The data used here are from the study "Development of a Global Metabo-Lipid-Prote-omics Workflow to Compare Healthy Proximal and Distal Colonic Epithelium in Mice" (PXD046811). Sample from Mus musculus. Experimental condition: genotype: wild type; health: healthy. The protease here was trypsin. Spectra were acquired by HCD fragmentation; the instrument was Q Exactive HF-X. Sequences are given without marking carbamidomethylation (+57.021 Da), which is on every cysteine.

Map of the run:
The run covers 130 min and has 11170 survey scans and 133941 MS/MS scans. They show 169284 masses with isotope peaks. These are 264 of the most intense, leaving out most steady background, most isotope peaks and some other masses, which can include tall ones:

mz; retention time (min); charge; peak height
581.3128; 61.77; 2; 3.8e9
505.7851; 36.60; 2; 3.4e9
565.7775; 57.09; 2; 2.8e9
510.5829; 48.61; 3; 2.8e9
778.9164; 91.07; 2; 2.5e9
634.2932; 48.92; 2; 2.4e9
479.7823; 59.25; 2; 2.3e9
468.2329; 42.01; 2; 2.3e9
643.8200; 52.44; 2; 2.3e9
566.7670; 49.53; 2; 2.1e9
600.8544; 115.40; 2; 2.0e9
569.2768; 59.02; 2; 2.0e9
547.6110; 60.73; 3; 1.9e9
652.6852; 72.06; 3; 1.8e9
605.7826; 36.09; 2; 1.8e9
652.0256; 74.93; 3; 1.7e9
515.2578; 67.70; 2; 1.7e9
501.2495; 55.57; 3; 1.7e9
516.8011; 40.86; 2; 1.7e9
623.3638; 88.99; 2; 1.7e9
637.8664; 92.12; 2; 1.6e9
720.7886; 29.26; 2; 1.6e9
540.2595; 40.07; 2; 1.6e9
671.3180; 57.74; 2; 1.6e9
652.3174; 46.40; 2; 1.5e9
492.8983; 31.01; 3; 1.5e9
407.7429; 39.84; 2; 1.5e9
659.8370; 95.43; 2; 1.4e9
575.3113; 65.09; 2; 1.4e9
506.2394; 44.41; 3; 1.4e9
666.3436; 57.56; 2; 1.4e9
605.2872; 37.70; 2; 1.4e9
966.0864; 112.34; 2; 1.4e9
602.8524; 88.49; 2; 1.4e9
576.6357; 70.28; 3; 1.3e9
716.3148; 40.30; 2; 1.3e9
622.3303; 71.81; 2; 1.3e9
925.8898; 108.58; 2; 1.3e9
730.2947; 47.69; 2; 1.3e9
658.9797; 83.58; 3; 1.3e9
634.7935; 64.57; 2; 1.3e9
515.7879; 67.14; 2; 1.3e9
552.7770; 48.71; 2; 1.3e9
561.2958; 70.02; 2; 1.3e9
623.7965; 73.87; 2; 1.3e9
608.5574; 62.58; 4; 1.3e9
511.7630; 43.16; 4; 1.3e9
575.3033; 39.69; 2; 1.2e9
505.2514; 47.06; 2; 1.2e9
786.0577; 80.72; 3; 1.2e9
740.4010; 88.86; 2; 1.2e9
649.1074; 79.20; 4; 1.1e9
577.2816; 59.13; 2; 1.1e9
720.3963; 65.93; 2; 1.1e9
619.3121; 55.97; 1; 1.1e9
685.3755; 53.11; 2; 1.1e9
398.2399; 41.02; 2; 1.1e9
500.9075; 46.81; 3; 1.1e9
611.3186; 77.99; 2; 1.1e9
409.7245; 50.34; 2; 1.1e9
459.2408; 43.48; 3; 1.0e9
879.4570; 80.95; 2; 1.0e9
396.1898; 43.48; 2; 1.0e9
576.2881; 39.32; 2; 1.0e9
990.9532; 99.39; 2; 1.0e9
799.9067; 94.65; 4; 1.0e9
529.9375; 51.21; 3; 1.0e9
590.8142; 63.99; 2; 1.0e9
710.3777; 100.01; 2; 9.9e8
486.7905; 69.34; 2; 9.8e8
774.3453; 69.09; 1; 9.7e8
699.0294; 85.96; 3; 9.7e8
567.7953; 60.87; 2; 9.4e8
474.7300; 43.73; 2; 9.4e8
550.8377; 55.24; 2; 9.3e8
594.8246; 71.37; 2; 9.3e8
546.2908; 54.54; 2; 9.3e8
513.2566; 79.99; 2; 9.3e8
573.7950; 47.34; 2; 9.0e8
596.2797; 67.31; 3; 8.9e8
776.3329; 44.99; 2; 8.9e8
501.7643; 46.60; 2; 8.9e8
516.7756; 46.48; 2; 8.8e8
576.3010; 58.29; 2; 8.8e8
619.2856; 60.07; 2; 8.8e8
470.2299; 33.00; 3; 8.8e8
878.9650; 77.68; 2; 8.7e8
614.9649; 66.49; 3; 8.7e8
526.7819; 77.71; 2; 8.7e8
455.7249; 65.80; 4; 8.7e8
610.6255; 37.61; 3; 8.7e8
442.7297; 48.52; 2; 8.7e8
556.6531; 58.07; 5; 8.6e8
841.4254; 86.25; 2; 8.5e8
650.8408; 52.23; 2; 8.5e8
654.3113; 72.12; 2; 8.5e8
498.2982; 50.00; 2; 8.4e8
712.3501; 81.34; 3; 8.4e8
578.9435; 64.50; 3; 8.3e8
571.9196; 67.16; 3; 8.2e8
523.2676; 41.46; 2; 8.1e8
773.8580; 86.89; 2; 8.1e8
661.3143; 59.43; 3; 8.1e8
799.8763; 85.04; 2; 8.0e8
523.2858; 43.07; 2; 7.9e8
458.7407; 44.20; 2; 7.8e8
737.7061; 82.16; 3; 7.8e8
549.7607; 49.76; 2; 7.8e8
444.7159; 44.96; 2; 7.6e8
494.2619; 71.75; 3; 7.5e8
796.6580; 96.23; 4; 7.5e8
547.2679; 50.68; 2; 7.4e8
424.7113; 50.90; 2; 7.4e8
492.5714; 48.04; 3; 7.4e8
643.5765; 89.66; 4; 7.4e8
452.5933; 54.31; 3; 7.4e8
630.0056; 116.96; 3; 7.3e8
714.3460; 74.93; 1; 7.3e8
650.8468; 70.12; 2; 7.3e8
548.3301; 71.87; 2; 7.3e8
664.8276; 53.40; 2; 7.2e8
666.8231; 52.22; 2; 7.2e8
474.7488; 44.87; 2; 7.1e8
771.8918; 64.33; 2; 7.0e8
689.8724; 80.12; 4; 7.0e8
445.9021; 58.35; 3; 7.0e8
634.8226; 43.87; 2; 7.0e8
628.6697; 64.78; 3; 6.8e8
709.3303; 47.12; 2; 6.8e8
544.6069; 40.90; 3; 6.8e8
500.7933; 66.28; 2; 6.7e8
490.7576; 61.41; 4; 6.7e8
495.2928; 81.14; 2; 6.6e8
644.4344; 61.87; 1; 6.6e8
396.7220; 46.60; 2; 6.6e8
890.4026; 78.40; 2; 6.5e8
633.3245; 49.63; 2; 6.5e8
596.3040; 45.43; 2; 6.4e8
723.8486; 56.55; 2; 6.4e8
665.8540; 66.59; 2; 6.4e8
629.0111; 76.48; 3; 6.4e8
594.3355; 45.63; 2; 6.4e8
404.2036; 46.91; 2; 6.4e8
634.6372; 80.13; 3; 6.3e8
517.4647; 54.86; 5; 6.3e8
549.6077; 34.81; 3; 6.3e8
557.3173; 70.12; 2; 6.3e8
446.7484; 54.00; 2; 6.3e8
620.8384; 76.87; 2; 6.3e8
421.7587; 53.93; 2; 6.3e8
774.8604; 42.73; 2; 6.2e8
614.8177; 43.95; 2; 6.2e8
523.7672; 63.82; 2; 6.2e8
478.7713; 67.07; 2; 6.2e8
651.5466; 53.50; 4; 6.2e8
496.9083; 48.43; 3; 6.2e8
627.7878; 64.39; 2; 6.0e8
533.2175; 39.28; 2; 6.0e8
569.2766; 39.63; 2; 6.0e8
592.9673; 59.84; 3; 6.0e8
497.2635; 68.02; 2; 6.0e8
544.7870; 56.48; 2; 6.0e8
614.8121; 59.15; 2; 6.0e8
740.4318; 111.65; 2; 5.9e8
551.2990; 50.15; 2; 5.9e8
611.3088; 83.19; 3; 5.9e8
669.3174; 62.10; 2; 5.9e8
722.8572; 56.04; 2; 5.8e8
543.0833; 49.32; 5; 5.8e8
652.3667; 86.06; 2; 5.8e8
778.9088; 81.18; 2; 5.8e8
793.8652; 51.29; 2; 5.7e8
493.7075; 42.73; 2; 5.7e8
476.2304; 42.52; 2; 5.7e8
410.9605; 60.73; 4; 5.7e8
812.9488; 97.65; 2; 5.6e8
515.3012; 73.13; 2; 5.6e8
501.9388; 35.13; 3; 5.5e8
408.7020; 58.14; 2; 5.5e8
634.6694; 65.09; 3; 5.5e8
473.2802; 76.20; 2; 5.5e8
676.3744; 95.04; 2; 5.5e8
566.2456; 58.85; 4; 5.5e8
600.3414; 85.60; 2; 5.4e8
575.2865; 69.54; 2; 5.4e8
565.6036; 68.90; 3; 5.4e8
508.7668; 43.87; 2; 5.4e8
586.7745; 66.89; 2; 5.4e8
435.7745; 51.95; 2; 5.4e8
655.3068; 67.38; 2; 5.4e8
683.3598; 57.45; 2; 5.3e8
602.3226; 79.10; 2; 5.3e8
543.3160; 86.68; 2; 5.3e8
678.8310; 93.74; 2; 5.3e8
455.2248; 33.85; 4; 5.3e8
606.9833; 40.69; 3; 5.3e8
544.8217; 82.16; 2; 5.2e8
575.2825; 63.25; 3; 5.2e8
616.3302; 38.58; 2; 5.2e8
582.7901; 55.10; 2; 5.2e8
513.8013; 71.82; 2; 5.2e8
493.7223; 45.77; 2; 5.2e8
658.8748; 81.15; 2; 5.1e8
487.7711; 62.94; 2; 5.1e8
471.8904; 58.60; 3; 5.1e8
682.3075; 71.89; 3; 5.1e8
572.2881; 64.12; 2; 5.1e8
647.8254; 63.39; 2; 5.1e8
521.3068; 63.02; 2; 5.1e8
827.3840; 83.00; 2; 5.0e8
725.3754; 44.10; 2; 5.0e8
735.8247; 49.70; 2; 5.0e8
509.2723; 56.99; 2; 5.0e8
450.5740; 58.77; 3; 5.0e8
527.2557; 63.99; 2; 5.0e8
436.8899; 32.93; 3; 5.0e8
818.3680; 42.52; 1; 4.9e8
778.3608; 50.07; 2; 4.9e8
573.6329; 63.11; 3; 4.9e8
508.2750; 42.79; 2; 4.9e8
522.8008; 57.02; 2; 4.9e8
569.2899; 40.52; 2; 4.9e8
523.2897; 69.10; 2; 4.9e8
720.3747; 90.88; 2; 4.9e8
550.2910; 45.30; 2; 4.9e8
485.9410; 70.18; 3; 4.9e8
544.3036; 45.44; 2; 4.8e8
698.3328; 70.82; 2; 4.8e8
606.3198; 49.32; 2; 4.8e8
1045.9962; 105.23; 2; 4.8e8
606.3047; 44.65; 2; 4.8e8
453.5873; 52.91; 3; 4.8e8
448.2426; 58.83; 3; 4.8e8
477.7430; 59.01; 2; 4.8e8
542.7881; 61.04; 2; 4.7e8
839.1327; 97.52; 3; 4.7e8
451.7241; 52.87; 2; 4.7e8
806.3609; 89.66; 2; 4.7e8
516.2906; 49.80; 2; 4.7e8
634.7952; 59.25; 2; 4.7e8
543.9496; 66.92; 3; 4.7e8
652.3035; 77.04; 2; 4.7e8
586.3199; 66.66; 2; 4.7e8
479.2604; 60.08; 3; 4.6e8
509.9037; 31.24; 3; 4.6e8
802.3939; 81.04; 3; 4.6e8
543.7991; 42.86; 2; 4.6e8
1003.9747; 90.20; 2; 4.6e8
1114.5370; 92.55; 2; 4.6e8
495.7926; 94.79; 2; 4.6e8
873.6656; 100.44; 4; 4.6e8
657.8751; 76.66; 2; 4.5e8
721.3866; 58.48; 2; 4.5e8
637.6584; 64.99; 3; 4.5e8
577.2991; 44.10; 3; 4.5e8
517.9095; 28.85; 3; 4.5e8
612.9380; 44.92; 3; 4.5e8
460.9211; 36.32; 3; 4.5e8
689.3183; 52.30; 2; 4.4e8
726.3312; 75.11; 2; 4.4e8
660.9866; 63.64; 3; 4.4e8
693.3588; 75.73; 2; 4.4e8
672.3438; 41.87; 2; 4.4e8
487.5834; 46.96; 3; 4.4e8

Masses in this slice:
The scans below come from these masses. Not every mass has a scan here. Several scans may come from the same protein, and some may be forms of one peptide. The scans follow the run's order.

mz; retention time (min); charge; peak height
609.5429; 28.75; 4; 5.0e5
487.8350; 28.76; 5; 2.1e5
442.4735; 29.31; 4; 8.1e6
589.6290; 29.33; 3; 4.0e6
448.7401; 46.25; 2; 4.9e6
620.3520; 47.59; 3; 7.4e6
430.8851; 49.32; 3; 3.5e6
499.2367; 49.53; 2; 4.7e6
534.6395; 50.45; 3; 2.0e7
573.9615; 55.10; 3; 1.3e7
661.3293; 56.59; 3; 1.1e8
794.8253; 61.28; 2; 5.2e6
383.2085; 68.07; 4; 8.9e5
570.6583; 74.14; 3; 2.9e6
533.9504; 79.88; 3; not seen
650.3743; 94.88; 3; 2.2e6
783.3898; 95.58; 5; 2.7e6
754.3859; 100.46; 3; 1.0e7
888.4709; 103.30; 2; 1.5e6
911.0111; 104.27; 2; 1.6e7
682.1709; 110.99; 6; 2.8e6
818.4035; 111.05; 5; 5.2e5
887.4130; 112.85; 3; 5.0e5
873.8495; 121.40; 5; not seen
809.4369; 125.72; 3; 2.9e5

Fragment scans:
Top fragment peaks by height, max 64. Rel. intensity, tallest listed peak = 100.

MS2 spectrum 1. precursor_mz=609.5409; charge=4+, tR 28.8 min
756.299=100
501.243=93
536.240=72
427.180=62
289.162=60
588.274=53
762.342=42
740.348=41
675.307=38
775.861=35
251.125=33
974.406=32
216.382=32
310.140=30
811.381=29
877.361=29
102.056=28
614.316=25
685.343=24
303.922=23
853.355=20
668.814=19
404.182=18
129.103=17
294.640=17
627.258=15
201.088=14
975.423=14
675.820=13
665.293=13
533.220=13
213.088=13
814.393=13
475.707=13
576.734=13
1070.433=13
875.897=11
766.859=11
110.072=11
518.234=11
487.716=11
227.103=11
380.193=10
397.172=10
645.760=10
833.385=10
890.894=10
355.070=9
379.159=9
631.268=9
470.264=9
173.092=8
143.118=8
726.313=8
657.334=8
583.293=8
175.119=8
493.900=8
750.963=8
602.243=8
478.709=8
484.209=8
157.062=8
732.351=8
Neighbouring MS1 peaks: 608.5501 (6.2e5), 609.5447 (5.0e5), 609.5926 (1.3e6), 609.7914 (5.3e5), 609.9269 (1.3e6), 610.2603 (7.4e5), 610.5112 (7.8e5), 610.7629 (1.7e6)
Best match: KKNQEAGHEAAGEEAAEASGPPEK
Estimated probability: 90%
Alternative assignments: n/a
Source protein: Cell growth-regulating nucleolar protein (Lyar, Q08288)
Annotated peaks: imm. E 102.06, imm. H 110.07, b2++ 129.10, y4 470.26, b14+++ 493.90, y6 614.32, b13++ 675.82, y7 685.34, b14++ 740.35, b15-H2O++ 766.86, b15++ 775.86, b16++ 811.38, y8 814.39, b17++ 875.90

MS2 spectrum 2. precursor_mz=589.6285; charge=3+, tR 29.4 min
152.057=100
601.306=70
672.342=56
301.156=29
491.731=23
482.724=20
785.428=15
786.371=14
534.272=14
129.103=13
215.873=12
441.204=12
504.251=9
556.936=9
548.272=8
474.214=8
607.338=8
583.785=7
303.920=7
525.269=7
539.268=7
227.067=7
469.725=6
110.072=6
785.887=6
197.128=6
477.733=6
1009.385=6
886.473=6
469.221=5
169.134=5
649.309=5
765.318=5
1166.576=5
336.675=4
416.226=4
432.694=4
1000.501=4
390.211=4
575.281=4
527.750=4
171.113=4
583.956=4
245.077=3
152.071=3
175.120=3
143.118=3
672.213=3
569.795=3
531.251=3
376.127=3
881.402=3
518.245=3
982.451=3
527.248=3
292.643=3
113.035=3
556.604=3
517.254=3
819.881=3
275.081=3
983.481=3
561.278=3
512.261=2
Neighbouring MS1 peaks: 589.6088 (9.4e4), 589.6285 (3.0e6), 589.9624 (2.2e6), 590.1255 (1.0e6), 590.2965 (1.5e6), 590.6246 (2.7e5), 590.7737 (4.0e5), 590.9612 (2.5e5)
Best match: KNNIHCNTIAPNAGSR
Estimated probability: 99%
Alternative assignments: n/a
Source protein: Peroxisomal multifunctional enzyme type 2 (Hsd17b4, P51660)
Annotated peaks: imm. H 110.07, y1 175.12, internal CN 275.08, y6-NH3++ 292.64, y6++ 301.16, y7++ 336.68, internal CNT 376.13, y4 390.21, b7-NH3++ 432.69, b7++ 441.20, b8-H2O++ 482.72, b8++ 491.73, y5 504.25, b9-H2O++ 539.27, b9++ 548.27, b10-NH3++ 575.28, b10++ 583.79, prec-NH3+++ 583.96, y6 601.31, b5 607.34, y12++ 649.31, y7 672.34, y8 785.43, y15++ 819.88, b7 881.40, y9 886.47, b8 982.45, y10-NH3 983.48, y10 1000.50, b10 1166.58

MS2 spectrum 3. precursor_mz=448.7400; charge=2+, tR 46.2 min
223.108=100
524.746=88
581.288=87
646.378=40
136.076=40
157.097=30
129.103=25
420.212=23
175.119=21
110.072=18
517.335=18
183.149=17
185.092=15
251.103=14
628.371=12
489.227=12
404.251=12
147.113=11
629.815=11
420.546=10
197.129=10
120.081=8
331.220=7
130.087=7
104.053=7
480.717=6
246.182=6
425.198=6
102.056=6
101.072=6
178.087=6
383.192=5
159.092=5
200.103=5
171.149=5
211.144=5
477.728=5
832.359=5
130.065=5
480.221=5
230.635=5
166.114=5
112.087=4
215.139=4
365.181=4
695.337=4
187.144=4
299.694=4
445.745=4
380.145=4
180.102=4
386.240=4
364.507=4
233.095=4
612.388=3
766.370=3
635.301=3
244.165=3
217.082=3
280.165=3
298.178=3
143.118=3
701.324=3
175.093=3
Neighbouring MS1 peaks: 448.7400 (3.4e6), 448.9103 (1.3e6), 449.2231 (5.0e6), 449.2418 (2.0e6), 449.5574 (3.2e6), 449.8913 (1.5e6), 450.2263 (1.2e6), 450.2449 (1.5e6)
Best match: SYEIGTVK
Estimated probability: 99%
Alternative assignments: n/a
Source protein: Oxidoreductase NAD-binding domain-containing protein 1 (Oxnad1, Q8VE38)
Annotated peaks: imm. E 102.06, y1-H2O 129.10, y1-NH3 130.09, imm. Y 136.08, y1 147.11, a2 223.11, b2-H2O 233.10, y2 246.18, b2 251.10, b3 380.15, y4-H2O 386.24, y4 404.25, y5 517.34, y6-H2O 628.37, y6 646.38

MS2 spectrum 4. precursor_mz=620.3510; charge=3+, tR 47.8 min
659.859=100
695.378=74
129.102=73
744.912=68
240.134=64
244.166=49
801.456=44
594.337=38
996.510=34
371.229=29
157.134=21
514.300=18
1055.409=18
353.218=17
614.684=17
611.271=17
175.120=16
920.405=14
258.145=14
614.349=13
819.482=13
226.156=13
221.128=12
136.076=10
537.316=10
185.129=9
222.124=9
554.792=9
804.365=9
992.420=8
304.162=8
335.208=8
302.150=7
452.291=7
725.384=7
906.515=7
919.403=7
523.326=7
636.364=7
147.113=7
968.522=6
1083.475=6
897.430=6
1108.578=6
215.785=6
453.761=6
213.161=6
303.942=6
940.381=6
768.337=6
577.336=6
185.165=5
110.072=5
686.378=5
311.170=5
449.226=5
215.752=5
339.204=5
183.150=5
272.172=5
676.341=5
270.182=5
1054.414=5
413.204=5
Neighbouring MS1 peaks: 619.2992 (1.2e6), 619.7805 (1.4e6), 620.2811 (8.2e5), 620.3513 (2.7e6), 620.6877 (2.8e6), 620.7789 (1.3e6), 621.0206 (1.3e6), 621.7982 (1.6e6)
Best match: EKIVAPISDSPKPPPQR
Estimated probability: 99%
Alternative assignments: n/a
Source protein: 6-phosphogluconolactonase (Pgls, Q9CQ60)
Annotated peaks: y1 175.12, internal IV-CO 185.17, internal IV 213.16, internal PK 226.16, b2-H2O 240.13, b2 258.15, b3-H2O 353.22, b3 371.23, internal PISD 413.20, b4-H2O 452.29, y8++ 453.76, b5-H2O 523.33, y10++ 554.79, y16+++ 577.34, y5 594.34, prec-H2O+++ 614.35, prec-H2O+++ isotope 614.68, y12++ 659.86, y13-H2O++ 686.38, y13++ 695.38, y14++ 744.91, y15++ 801.46, y7 819.48, y8 906.52, y10 1108.58

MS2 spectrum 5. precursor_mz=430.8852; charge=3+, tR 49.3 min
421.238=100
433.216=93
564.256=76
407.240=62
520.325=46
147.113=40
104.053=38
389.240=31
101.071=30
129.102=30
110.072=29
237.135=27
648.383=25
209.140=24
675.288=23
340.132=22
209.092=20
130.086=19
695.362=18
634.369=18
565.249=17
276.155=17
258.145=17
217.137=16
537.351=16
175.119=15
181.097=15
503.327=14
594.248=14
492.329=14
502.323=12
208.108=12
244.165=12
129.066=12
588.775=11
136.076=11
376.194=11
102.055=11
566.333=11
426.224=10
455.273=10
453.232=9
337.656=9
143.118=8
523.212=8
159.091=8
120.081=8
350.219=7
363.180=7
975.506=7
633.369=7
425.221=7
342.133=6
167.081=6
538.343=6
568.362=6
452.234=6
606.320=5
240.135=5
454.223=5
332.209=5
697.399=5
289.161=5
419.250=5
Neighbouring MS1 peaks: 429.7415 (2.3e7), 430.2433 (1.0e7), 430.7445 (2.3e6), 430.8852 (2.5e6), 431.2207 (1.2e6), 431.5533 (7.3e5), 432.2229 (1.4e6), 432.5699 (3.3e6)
Best match: GRLQLEACGMR
Estimated probability: 90%
Alternative assignments: n/a
Source protein: Golgi phosphoprotein 3 (Golph3, Q9CRA5)
Annotated peaks: imm. Q 101.07, imm. E 102.06, imm. M 104.05, y1 175.12, y3 363.18, b4 455.27, y4 523.21, b5 568.36, y5 594.25, b6 697.40

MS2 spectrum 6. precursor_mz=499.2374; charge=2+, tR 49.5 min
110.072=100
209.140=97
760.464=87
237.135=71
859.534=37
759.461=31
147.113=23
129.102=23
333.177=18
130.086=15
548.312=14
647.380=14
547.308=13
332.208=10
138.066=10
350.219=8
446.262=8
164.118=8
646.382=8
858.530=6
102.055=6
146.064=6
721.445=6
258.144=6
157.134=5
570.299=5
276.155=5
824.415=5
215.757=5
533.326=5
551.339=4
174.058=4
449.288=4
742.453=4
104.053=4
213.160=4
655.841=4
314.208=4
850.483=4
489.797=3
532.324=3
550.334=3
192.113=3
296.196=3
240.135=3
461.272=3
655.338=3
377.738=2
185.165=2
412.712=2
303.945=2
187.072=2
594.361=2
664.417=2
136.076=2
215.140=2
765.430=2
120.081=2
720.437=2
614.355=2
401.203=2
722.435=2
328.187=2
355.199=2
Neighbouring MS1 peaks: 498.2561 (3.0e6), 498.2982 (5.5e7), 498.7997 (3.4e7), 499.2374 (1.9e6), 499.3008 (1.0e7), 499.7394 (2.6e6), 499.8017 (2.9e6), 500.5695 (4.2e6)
Best match: (ac)-MDDKAFTK
Estimated probability: 90%
Alternative assignments: n/a
Source protein: Serine/threonine-protein phosphatase 2A catalytic subunit beta isoform (Ppp2cb, P62715)
Annotated peaks: imm. M 104.05, imm. F 120.08, y1-H2O 129.10, y1-NH3 130.09, a1 146.06, y1 147.11, b1 174.06, y6++ 355.20, y7++ 412.71, y5 594.36, y7 824.42
Looks chimeric with: HVLVTLGEK, 2+, precursor 498.30. Ions: b2 237.14, y2 276.16, y3 333.18, b3 350.22, y4 446.26, b4 449.29, y5 547.31, b5 550.33, y6 646.38, b7 720.44, y7 759.46, y8 858.53

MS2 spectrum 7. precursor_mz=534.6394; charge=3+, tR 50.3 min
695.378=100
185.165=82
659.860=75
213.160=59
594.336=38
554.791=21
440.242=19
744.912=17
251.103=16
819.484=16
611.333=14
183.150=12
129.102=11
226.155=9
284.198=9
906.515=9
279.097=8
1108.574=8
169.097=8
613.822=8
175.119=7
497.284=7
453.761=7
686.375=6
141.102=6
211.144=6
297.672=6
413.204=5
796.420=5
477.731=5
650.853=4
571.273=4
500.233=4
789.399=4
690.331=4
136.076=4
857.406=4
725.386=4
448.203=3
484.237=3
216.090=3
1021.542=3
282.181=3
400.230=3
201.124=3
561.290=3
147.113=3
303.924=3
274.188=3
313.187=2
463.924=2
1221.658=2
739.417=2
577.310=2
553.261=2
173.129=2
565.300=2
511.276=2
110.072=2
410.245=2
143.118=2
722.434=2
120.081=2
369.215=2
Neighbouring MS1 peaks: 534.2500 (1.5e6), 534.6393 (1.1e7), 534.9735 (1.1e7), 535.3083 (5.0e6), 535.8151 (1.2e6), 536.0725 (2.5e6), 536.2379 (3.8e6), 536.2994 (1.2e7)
Against scan 4, the neutral mass is about 257.13 Da lighter. The peaks in common include scan 4's y7, y8, y8++, y10, y10++, y12++, y13++ and y14++.
Best match: IVAPISDSPKPPPQR
Estimated probability: 99%
Alternative assignments: n/a
Source protein: 6-phosphogluconolactonase (Pgls, Q9CQ60)
Annotated peaks: internal AP-CO 141.10, internal AP 169.10, internal IS-CO 173.13, y1 175.12, internal PI-CO 183.15, a2 185.17, internal IS 201.12, internal PI 211.14, b2 213.16, internal PK 226.16, internal API 282.18, b3 284.20, y5++ 297.67, internal SPK 313.19, internal APIS 369.22, y3 400.23, y7++ 410.25, internal PISD 413.20, y12+++ 440.24, y8++ 453.76, y13+++ 463.92, y4 497.28, internal PISDS 500.23, y9++ 511.28, y10++ 554.79, y5-NH3 577.31, y5 594.34, y11++ 611.33, y12-H2O++ 650.85, y12++ 659.86, y13-H2O++ 686.38, y13++ 695.38, y6 722.43, y14++ 744.91, y7 819.48, y8 906.52, y9 1021.54, y10 1108.57, y11 1221.66

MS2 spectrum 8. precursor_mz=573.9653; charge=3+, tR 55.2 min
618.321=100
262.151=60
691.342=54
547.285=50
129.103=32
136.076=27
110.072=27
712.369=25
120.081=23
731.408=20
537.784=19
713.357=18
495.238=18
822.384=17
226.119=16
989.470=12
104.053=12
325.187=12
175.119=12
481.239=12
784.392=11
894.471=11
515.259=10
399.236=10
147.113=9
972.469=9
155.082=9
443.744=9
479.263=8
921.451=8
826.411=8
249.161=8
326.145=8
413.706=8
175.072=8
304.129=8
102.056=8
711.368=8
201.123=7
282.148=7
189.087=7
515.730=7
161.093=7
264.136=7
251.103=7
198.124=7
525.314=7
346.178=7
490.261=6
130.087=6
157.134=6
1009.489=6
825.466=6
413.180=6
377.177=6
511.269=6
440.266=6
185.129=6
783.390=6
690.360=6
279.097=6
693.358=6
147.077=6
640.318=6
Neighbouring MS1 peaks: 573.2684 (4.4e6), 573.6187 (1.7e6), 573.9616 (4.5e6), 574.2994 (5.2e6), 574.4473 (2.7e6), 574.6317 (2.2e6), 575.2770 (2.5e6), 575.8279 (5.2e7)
Best match: STHSGKIDYIAGLDSR
Estimated probability: 90%
Alternative assignments: n/a
Source protein: Adenine phosphoribosyltransferase (Aprt, P08030)
Annotated peaks: imm. H 110.07, imm. Y 136.08, internal IA-CO 157.13, a2 161.09, y1 175.12, internal IA 185.13, b2 189.09, internal DY-CO 251.10, y2 262.15, internal DY 279.10, b3 326.15, y3 377.18, b4 413.18, b8++ 413.71, y4 490.26, b9++ 495.24, y14+++ 511.27, y5 547.29, y6 618.32, b7-H2O 693.36, b7 711.37, y7 731.41, b8 826.41, y8 894.47, b9 989.47, y9 1009.49

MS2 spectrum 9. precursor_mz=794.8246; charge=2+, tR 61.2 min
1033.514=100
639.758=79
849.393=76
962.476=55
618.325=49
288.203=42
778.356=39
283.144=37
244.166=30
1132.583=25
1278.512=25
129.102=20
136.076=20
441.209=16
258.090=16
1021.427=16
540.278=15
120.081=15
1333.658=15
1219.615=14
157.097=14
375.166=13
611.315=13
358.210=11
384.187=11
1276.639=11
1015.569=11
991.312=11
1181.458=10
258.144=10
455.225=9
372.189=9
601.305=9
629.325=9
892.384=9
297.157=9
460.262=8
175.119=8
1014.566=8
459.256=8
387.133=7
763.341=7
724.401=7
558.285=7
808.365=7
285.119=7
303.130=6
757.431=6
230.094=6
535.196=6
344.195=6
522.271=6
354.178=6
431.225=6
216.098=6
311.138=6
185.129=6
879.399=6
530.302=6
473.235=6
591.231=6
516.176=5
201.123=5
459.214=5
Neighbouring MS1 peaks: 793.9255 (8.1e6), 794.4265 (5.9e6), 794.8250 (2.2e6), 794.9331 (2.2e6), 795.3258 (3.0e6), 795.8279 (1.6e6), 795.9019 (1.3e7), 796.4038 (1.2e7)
Best match: FYPCEECAEDIR
Estimated probability: 99%
Alternative assignments: n/a
Source protein: FAD-linked sulfhydryl oxidase ALR (Gfer, P56213)
Annotated peaks: imm. F 120.08, imm. Y 136.08, y1 175.12, a2 283.14, y2 288.20, b2 311.14, internal PCE 387.13, internal PCEE 516.18, y9++ 591.23, y10++ 639.76, y6 763.34, y7 892.38, y8 1021.43, y9 1181.46, y10 1278.51

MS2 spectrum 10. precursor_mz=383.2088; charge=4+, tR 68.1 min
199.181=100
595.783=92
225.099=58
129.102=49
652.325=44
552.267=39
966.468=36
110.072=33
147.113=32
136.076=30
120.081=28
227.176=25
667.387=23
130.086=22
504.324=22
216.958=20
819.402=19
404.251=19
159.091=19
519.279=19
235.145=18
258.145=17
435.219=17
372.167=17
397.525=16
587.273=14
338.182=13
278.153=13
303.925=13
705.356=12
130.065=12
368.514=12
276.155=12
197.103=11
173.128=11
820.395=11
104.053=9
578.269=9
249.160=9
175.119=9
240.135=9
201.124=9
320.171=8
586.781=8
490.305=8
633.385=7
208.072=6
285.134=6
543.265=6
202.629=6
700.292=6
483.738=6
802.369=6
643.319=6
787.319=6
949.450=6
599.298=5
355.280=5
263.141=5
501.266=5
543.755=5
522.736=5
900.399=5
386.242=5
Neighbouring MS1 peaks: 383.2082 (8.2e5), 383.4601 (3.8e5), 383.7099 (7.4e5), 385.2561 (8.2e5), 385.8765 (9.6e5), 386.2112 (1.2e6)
Best match: ILLSHFNWDKEK
Estimated probability: 99%
Alternative assignments: n/a
Source protein: E3 ubiquitin-protein ligase ARIH1 (Arih1, Q9Z1K5)
Annotated peaks: imm. H 110.07, imm. F 120.08, y1-H2O 129.10, y1-NH3 130.09, y1 147.11, imm. W 159.09, internal LS-CO 173.13, internal SH-CO 197.10, a2 199.18, internal LS 201.12, y3++ 202.63, internal SH 225.10, b2 227.18, y2-H2O 258.15, y2 276.16, internal HF 285.13, internal LSH-H2O 320.17, internal LSH 338.18, y8+++ 368.51, internal SHF 372.17, y3-H2O 386.24, y9+++ 397.53, y3 404.25, y10+++ 435.22, y7++ 483.74, y4-H2O 501.27, y4 519.28, y8-H2O++ 543.27, y8-NH3++ 543.76, y8++ 552.27, y9-H2O++ 586.78, y9-NH3++ 587.27, y9++ 595.78, y10-H2O++ 643.32, y10++ 652.33, y5 705.36, y6-NH3 802.37, y6 819.40, y7-NH3 949.45, y7 966.47

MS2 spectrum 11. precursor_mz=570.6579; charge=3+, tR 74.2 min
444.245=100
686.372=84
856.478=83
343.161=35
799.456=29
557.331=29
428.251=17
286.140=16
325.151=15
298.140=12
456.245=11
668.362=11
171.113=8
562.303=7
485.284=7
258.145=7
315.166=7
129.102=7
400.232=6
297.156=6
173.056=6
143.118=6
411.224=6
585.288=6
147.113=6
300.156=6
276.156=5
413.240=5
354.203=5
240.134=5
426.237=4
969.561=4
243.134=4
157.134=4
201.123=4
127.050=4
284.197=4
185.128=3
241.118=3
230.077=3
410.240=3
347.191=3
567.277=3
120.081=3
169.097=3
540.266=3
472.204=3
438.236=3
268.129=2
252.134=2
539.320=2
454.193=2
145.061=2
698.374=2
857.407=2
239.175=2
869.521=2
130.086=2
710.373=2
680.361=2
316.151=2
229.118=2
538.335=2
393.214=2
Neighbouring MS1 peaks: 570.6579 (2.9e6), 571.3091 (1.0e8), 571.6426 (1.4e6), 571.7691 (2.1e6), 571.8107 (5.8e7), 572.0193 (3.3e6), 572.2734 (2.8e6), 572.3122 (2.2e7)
Best match: (ac)-STFEKPQIIVHIQK
Estimated probability: 60%
Alternative assignments: n/a
Source protein: Dynein axonemal assembly factor 10 (Dnaaf10, Q8BGF3), if the peptide is right
Annotated peaks: imm. F 120.08, y1-H2O 129.10, y1-NH3 130.09, y1 147.11, y2-NH3 258.15, y9++ 538.34

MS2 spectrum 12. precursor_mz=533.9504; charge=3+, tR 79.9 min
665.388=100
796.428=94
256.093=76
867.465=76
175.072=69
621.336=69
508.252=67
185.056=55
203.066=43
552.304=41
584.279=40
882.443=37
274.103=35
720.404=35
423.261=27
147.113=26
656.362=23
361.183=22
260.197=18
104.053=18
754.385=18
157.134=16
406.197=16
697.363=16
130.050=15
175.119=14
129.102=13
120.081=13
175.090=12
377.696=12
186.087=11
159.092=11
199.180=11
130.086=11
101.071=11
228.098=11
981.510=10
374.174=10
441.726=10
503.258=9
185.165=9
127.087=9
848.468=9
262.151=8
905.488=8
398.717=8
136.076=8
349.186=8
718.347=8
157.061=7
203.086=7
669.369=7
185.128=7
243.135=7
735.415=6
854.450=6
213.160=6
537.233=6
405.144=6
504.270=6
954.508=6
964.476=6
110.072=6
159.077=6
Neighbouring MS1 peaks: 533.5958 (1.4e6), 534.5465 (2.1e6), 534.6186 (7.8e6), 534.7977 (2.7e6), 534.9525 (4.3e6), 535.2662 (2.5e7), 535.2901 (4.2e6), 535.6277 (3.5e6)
Best match: GGVQNQSGSVVPTEIK
Estimated probability: 30%
Alternative assignments: n/a
Annotated peaks: imm. Q 101.07, y1-H2O 129.10, y1-NH3 130.09, y1 147.11, y2 260.20, b6 584.28, y6-NH3 669.37

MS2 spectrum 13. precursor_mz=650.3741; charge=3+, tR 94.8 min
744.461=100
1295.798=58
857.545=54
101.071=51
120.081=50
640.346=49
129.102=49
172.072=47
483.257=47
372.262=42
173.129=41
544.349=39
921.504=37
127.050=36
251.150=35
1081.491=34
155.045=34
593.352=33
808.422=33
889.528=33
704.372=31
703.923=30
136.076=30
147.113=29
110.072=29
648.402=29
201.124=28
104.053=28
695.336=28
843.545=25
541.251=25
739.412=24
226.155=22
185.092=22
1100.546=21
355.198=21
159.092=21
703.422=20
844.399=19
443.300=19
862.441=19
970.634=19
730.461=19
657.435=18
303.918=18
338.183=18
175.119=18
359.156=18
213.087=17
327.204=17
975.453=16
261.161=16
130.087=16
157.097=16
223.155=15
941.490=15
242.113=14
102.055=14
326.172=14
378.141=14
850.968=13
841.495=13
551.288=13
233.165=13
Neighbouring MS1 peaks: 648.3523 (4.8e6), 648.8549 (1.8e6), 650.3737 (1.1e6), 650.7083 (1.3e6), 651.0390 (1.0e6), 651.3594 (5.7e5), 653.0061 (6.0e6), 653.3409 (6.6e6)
Best match: GNPSGIQPDLLISLTAPKK
Estimated probability: 99%
Alternative assignments: n/a
Source protein: NAD(P)H-hydrate epimerase (Naxe, Q8K4Z3)
Annotated peaks: imm. Q 101.07, y1-H2O 129.10, y1-NH3 130.09, y1 147.11, b2-NH3 155.05, b2 172.07, internal PSG 242.11, internal PDL 326.17, internal PSGI 355.20, y3 372.26, y4 443.30, internal PSGIQ 483.26, y5 544.35, y17+++ 593.35, y12++ 648.40, y6 657.44, y13-H2O++ 703.42, y13-NH3++ 703.92, y7 744.46, y8 857.55, y17++ 889.53, y9 970.63, y12 1295.80

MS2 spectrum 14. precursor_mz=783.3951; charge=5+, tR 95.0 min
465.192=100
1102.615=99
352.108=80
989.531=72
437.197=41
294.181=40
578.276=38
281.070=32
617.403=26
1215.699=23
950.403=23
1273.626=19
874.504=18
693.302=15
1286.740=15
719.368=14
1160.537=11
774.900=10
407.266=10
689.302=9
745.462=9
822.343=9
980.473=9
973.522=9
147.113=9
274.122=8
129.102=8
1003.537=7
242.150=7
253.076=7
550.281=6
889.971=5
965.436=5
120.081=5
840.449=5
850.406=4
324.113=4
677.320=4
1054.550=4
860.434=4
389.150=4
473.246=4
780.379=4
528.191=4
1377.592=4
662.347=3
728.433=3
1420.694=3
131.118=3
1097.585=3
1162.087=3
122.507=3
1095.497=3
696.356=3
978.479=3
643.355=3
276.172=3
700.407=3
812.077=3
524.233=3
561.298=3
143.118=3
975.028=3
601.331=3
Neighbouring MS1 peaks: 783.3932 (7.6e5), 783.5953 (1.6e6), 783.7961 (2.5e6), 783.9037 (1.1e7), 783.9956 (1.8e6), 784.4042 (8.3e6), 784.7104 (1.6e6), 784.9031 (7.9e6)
Best match: ICDFSNASKPQTIQESTGGIVEVLHKVDSEGISPNR
Estimated probability: 90%
Alternative assignments: n/a
Source protein: Peroxisomal multifunctional enzyme type 2 (Hsd17b4, P51660)
Annotated peaks: imm. F 120.08, b2 274.12, b3 389.15, y4 473.25, y6 643.36, y15++ 840.45, y16++ 889.97, y18++ 975.03, y19++ 1003.54, y21++ 1097.59, y22++ 1162.09, b26++ 1420.69

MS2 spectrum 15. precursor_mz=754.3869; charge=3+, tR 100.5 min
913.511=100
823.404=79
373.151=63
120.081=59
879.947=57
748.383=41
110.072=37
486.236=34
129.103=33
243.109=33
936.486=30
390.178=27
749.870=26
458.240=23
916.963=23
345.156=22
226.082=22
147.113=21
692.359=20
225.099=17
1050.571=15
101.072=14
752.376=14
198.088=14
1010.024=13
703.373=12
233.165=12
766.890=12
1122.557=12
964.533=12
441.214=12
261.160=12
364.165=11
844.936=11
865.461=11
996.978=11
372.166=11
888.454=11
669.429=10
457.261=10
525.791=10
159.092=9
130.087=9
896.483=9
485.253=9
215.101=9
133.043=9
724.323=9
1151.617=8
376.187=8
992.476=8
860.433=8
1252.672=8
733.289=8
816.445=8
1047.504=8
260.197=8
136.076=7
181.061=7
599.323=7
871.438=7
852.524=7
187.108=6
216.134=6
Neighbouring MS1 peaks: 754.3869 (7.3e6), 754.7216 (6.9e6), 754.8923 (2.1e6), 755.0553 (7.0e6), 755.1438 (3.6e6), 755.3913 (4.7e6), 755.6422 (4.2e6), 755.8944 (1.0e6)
Best match: QNFLLFDMTTHPLTNNNIK
Estimated probability: 99%
Alternative assignments: n/a
Source protein: Golgi phosphoprotein 3 (Golph3, Q9CRA5)
Annotated peaks: a1 101.07, imm. H 110.07, imm. F 120.08, y1-H2O 129.10, y1-NH3 130.09, y1 147.11, b2-H2O 225.10, b2-NH3 226.08, internal FL-CO 233.17, b2 243.11, y2 260.20, internal FL 261.16, b3-H2O 372.17, b3-NH3 373.15, internal LFD 376.19, b3 390.18, y8++ 457.26, b4-H2O 485.25, b4-NH3 486.24, y9++ 525.79, b5-NH3 599.32, y12++ 692.36, y6 703.37, prec-H2O+++ 748.38, y13++ 749.87, y14++ 823.40, b7-H2O 860.43, y15-NH3++ 871.44, y15++ 879.95, y8-NH3 896.48, y8 913.51, y16++ 936.49, b17-H2O++ 992.48, y17++ 1010.02, y9 1050.57, y10 1151.62, y11 1252.67

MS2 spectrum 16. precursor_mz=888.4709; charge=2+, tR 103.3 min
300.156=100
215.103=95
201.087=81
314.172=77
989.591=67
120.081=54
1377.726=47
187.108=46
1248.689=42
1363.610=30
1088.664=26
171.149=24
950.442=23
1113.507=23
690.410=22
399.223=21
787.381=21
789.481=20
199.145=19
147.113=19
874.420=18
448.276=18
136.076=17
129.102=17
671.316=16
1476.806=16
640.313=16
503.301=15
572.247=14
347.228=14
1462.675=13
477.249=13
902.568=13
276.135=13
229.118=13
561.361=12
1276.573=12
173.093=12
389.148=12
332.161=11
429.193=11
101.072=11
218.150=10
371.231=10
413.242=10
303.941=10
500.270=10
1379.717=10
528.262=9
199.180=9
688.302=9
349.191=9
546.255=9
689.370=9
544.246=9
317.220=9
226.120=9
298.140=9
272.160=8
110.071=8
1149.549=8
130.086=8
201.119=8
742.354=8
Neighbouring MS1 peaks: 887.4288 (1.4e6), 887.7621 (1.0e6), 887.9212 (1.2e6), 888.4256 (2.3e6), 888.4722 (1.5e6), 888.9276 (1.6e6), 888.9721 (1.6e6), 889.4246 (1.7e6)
Best match: AEVVECVSLVELTSLK
Estimated probability: 90%
Alternative assignments: n/a
Source protein: Adenine phosphoribosyltransferase (Aprt, P08030)
Annotated peaks: y1-H2O 129.10, y1-NH3 130.09, y1 147.11, internal VV-CO 171.15, a2 173.09, internal VS 187.11, internal VV 199.15, b2 201.09, internal EV 229.12, a3 272.16, b3 300.16, y3 347.23, a4 371.23, internal VEC 389.15, b4 399.22, y4 448.28, a5 500.27, b5 528.26, y5 561.36, b6 688.30, y12++ 689.37, y6 690.41, b7 787.38, y7 789.48, y8 902.57, y9 989.59, y10 1088.66, y11 1248.69, y12 1377.73, y13 1476.81

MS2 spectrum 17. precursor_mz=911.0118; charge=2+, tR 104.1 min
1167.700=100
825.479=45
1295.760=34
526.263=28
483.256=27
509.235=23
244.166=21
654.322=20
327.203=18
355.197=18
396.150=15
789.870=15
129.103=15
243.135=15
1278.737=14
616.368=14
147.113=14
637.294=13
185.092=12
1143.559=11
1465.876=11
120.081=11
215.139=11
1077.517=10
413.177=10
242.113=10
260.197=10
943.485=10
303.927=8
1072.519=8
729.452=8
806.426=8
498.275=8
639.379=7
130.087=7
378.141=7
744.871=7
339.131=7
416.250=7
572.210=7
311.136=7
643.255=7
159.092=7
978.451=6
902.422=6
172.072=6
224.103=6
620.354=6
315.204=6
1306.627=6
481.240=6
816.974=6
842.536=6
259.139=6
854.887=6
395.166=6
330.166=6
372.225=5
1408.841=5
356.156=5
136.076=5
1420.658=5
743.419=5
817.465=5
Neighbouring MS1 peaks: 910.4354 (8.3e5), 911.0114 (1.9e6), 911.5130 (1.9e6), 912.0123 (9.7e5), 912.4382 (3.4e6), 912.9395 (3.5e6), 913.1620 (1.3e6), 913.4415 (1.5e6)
Compared with scan 13, this peptide measures about 128.09 Da lighter. Shared peaks include scan 13's b2 and y1. Moved by the same mass: scan 13's y3 to 244.17 (y2 here), y4 to 315.20 (y3 here), y5 to 416.25 (y4 here), y7 to 616.37 (y6 here), y8 to 729.45 (y7 here).
Best match: GNPSGIQPDLLISLTAPK
Estimated probability: 99%
Alternative assignments: n/a
Source protein: NAD(P)H-hydrate epimerase (Naxe, Q8K4Z3)
Annotated peaks: y1-H2O 129.10, y1-NH3 130.09, y1 147.11, b2 172.07, internal PS 185.09, internal LT 215.14, internal PSG-H2O 224.10, internal PSG 242.11, y2 244.17, y3 315.20, b4-NH3 339.13, internal PSGI 355.20, b4 356.16, b5-H2O 395.17, b5-NH3 396.15, b5 413.18, y4 416.25, internal PSGIQ 483.26, b6-NH3 509.24, b6 526.26, y6 616.37, b7-NH3 637.29, y12-H2O++ 639.38, b7 654.32, y7 729.45, y16++ 825.48, y8 842.54, y11 1167.70, y12-NH3 1278.74, y12 1295.76, y13 1408.84, y14 1465.88

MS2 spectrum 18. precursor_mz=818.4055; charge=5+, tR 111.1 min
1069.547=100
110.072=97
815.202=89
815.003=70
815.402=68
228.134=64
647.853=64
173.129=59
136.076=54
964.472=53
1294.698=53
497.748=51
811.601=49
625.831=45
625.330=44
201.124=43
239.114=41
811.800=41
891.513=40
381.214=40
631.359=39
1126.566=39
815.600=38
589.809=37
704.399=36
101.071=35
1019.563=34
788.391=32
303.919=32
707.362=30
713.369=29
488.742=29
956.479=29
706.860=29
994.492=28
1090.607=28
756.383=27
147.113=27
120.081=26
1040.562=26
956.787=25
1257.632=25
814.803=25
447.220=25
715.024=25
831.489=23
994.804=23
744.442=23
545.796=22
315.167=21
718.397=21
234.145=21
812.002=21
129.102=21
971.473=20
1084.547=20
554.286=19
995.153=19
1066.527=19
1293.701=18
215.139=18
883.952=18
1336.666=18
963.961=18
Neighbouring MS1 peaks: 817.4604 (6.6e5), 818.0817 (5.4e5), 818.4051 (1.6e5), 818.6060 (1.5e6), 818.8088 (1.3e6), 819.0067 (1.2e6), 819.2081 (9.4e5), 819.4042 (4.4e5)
Best match: HTWAFLHTLAAYYPDRPTPEQQQDMAQFIHIFSK
Estimated probability: 99%
Alternative assignments: n/a
Source protein: FAD-linked sulfhydryl oxidase ALR (Gfer, P56213)
Annotated peaks: imm. Q 101.07, imm. H 110.07, imm. F 120.08, y1-H2O 129.10, imm. Y 136.08, y1 147.11, internal TL 215.14, y2 234.15, b2 239.11, y3 381.21, b7++ 447.22, b8-H2O++ 488.74, b8++ 497.75, b9++ 554.29, b10++ 589.81, b11++ 625.33, b11++ isotope 625.83, y5 631.36, b12++ 706.86, b12++ isotope 707.36, y6 744.44, b6 756.38, b13++ 788.39, prec-H2O^5 814.80, prec-NH3^5 815.00, prec-NH3^5 isotope 815.20, prec-NH3^5 2nd isotope 815.40, prec-NH3^5 3rd isotope 815.60, y7 891.51, b16-NH3++ 963.96, b8 994.49, y8 1019.56, y9 1090.61, y11 1336.67

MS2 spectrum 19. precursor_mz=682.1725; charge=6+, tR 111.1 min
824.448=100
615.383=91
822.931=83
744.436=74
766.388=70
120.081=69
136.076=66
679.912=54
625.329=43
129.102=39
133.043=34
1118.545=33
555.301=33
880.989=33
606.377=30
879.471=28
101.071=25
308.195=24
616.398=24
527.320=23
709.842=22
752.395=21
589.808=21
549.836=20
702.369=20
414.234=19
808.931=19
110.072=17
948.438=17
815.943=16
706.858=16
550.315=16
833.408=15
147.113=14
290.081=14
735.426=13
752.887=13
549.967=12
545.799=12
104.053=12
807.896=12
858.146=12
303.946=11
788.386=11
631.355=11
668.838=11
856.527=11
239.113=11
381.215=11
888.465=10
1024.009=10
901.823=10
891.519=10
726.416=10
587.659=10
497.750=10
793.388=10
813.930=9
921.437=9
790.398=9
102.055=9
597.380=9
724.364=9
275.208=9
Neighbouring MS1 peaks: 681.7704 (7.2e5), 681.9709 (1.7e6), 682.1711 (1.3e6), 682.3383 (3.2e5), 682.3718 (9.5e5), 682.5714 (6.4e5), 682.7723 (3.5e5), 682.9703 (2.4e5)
The same neutral mass as scan 18, in a different charge state and at about the same time. The peaks in common include that scan's b11++, b12++, b13++, y1, y3, y5, y6 and y7.
Best match: HTWAFLHTLAAYYPDRPTPEQQQDMAQFIHIFSK
Estimated probability: 90%
Alternative assignments: n/a
Source protein: FAD-linked sulfhydryl oxidase ALR (Gfer, P56213)
Annotated peaks: imm. Q 101.07, imm. E 102.06, imm. M 104.05, imm. H 110.07, imm. F 120.08, y1-H2O 129.10, imm. Y 136.08, y1 147.11, b2 239.11, y3 381.22, b8++ 497.75, y9++ 545.80, b10++ 589.81, b11++ 625.33, y5 631.36, y11++ 668.84, b12++ 706.86, y12-NH3++ 724.36, y6-H2O 726.42, y6 744.44, b13++ 788.39, y7 891.52

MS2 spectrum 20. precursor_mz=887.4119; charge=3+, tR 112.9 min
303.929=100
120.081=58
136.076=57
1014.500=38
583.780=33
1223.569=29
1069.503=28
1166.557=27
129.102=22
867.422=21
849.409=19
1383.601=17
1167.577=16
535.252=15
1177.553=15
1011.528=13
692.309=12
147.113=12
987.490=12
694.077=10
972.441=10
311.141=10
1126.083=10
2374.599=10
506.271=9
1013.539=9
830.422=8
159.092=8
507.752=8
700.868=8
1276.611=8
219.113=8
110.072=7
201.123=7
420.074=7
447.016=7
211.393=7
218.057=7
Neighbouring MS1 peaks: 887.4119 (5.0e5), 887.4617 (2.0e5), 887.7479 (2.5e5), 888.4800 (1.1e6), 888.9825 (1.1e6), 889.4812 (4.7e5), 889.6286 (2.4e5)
Best match: DHISAETLFYVCGPPPMTDFFSK with an M+1 precursor
Estimated probability: 90%
Alternative assignments: n/a
Source protein: Oxidoreductase NAD-binding domain-containing protein 1 (Oxnad1, Q8VE38)
Annotated peaks: imm. H 110.07, imm. F 120.08, y1-H2O 129.10, imm. Y 136.08, y1 147.11, internal IS 201.12, internal CG 218.06, internal FY 311.14, b9++ 507.75, y9++ 535.25, y10++ 583.78, y12++ 692.31, b8-H2O 849.41, b8 867.42, y8 972.44, b9 1014.50, y9 1069.50, y10 1166.56, b10 1177.55, y11 1223.57, b11 1276.61, y12 1383.60

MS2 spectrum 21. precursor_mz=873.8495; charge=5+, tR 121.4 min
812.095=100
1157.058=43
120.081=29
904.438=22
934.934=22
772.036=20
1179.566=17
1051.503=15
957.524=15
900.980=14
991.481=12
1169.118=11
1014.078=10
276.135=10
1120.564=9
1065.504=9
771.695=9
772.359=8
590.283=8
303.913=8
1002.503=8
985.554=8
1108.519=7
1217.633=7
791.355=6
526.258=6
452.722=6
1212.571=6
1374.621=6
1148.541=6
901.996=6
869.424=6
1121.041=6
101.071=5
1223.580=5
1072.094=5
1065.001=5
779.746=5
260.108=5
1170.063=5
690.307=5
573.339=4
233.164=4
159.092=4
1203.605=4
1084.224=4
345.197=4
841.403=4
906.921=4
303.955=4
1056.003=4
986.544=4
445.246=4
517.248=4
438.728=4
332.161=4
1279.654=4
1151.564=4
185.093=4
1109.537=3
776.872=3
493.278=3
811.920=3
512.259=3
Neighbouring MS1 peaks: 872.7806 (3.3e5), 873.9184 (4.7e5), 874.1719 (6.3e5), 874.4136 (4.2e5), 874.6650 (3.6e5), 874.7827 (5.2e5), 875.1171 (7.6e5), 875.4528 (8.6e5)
Best match: RLDISDLPAVSHPGLTQILVEEMLPHCEVLGADWAQNLK
Estimated probability: 60%
Alternative assignments: n/a
Source protein: Distal membrane-arm assembly complex protein 2 (Dmac2, Q9D7K5), if the peptide is right
Annotated peaks: imm. Q 101.07, imm. W 159.09, y5 573.34, y15++ 869.42, b17++ 900.98, b18++ 957.52, y17++ 991.48, y9 1002.50, b19++ 1014.08, y18++ 1056.00, b29+++ 1084.22, y20++ 1170.06
Looks chimeric with: FRCPETLFQPSFIGMESAGIHETTYNSIMK, 4+, precursor 873.67. Ions: b5 690.31, b6 791.36, b7 904.44, b8 1051.50, b9 1179.57, y10 1223.58

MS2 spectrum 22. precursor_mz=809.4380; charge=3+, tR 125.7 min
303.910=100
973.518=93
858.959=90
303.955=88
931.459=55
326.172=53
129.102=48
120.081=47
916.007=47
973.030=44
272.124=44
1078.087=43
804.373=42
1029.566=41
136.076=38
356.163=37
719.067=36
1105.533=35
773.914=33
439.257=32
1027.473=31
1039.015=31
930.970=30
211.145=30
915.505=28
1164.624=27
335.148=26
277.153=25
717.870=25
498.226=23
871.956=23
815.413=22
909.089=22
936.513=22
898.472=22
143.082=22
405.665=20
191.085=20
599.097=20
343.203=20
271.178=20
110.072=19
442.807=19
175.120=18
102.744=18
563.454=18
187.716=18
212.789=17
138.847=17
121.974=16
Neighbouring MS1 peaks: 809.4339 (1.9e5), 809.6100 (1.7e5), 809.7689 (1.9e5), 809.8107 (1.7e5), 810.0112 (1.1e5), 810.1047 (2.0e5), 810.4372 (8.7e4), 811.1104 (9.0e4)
Best match: VGDPLDLVALAEQVQKADEFIR
Estimated probability: 90%
Alternative assignments: n/a
Source protein: Uncharacterized protein C1orf50 homolog (Q5EBG8)
Annotated peaks: imm. F 120.08, a2 129.10, y1 175.12, y2-NH3 271.18, b3 272.12, internal DPL 326.17, internal PLDL 439.26, y19+++ 719.07, y13++ 773.91, y15++ 858.96, y16++ 915.51, y16++ isotope 916.01, y17++ 973.03, y18++ 1029.57, y19++ 1078.09

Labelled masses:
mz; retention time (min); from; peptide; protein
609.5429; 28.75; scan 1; KKNQEAGHEAAGEEAAEASGPPEK; Lyar
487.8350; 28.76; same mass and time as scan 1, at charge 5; KKNQEAGHEAAGEEAAEASGPPEK; Lyar
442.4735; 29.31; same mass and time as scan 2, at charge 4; KNNIHCNTIAPNAGSR; Hsd17b4
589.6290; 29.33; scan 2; KNNIHCNTIAPNAGSR; Hsd17b4
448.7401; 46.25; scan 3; SYEIGTVK; Oxnad1
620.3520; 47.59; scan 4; EKIVAPISDSPKPPPQR; Pgls
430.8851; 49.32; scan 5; GRLQLEACGMR; Golph3
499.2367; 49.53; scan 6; (ac)-MDDKAFTK; Ppp2cb
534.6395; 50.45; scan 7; IVAPISDSPKPPPQR; Pgls
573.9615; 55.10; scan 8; STHSGKIDYIAGLDSR; Aprt
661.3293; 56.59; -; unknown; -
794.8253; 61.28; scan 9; FYPCEECAEDIR; Gfer
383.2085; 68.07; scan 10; ILLSHFNWDKEK; Arih1
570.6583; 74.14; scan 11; (ac)-STFEKPQIIVHIQK (uncertain); Dnaaf10, if the peptide is right
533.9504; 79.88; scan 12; GGVQNQSGSVVPTEIK (only a guess); -
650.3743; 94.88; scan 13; GNPSGIQPDLLISLTAPKK; Naxe
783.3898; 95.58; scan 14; ICDFSNASKPQTIQESTGGIVEVLHKVDSEGISPNR; Hsd17b4
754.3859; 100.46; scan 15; QNFLLFDMTTHPLTNNNIK; Golph3
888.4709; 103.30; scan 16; AEVVECVSLVELTSLK; Aprt
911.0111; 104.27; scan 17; GNPSGIQPDLLISLTAPK; Naxe
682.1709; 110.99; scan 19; HTWAFLHTLAAYYPDRPTPEQQQDMAQFIHIFSK; Gfer
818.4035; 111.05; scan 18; HTWAFLHTLAAYYPDRPTPEQQQDMAQFIHIFSK; Gfer
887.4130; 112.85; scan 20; DHISAETLFYVCGPPPMTDFFSK with an M+1 precursor; Oxnad1
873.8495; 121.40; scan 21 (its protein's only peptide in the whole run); RLDISDLPAVSHPGLTQILVEEMLPHCEVLGADWAQNLK (uncertain); Dmac2, if the peptide is right (rests on one peptide)
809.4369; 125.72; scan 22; VGDPLDLVALAEQVQKADEFIR; Uncharacterized protein C1orf50 homolog (Q5EBG8)

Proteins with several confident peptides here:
- Scans 2 and 14: 2 peptides of Peroxisomal multifunctional enzyme type 2 (Hsd17b4, P51660). These scans cover residues 184-199 and 276-311 of its 735 residues.
- Scans 3 and 20: 2 peptides of Oxidoreductase NAD-binding domain-containing protein 1 (Oxnad1, Q8VE38). These scans cover residues 203-210 and 271-293 of its 311 residues.
- Scans 4 and 7: 2 peptides of 6-phosphogluconolactonase (Pgls, Q9CQ60). These scans cover residues 169-185 of its 257 residues.
- Scans 5 and 15: 2 peptides of Golgi phosphoprotein 3 (Golph3, Q9CRA5). These scans cover residues 101-111 and 192-210 of its 298 residues.
- Scans 8 and 16: 2 peptides of Adenine phosphoribosyltransferase (Aprt, P08030). These scans cover residues 52-67 and 148-163 of its 180 residues.
- Scans 9, 18 and 19: 2 peptides of FAD-linked sulfhydryl oxidase ALR (Gfer, P56213). These scans cover residues 98-143 of its 198 residues.
- Scans 13 and 17: 2 peptides of NAD(P)H-hydrate epimerase (Naxe, Q8K4Z3). These scans cover residues 222-240 of its 282 residues.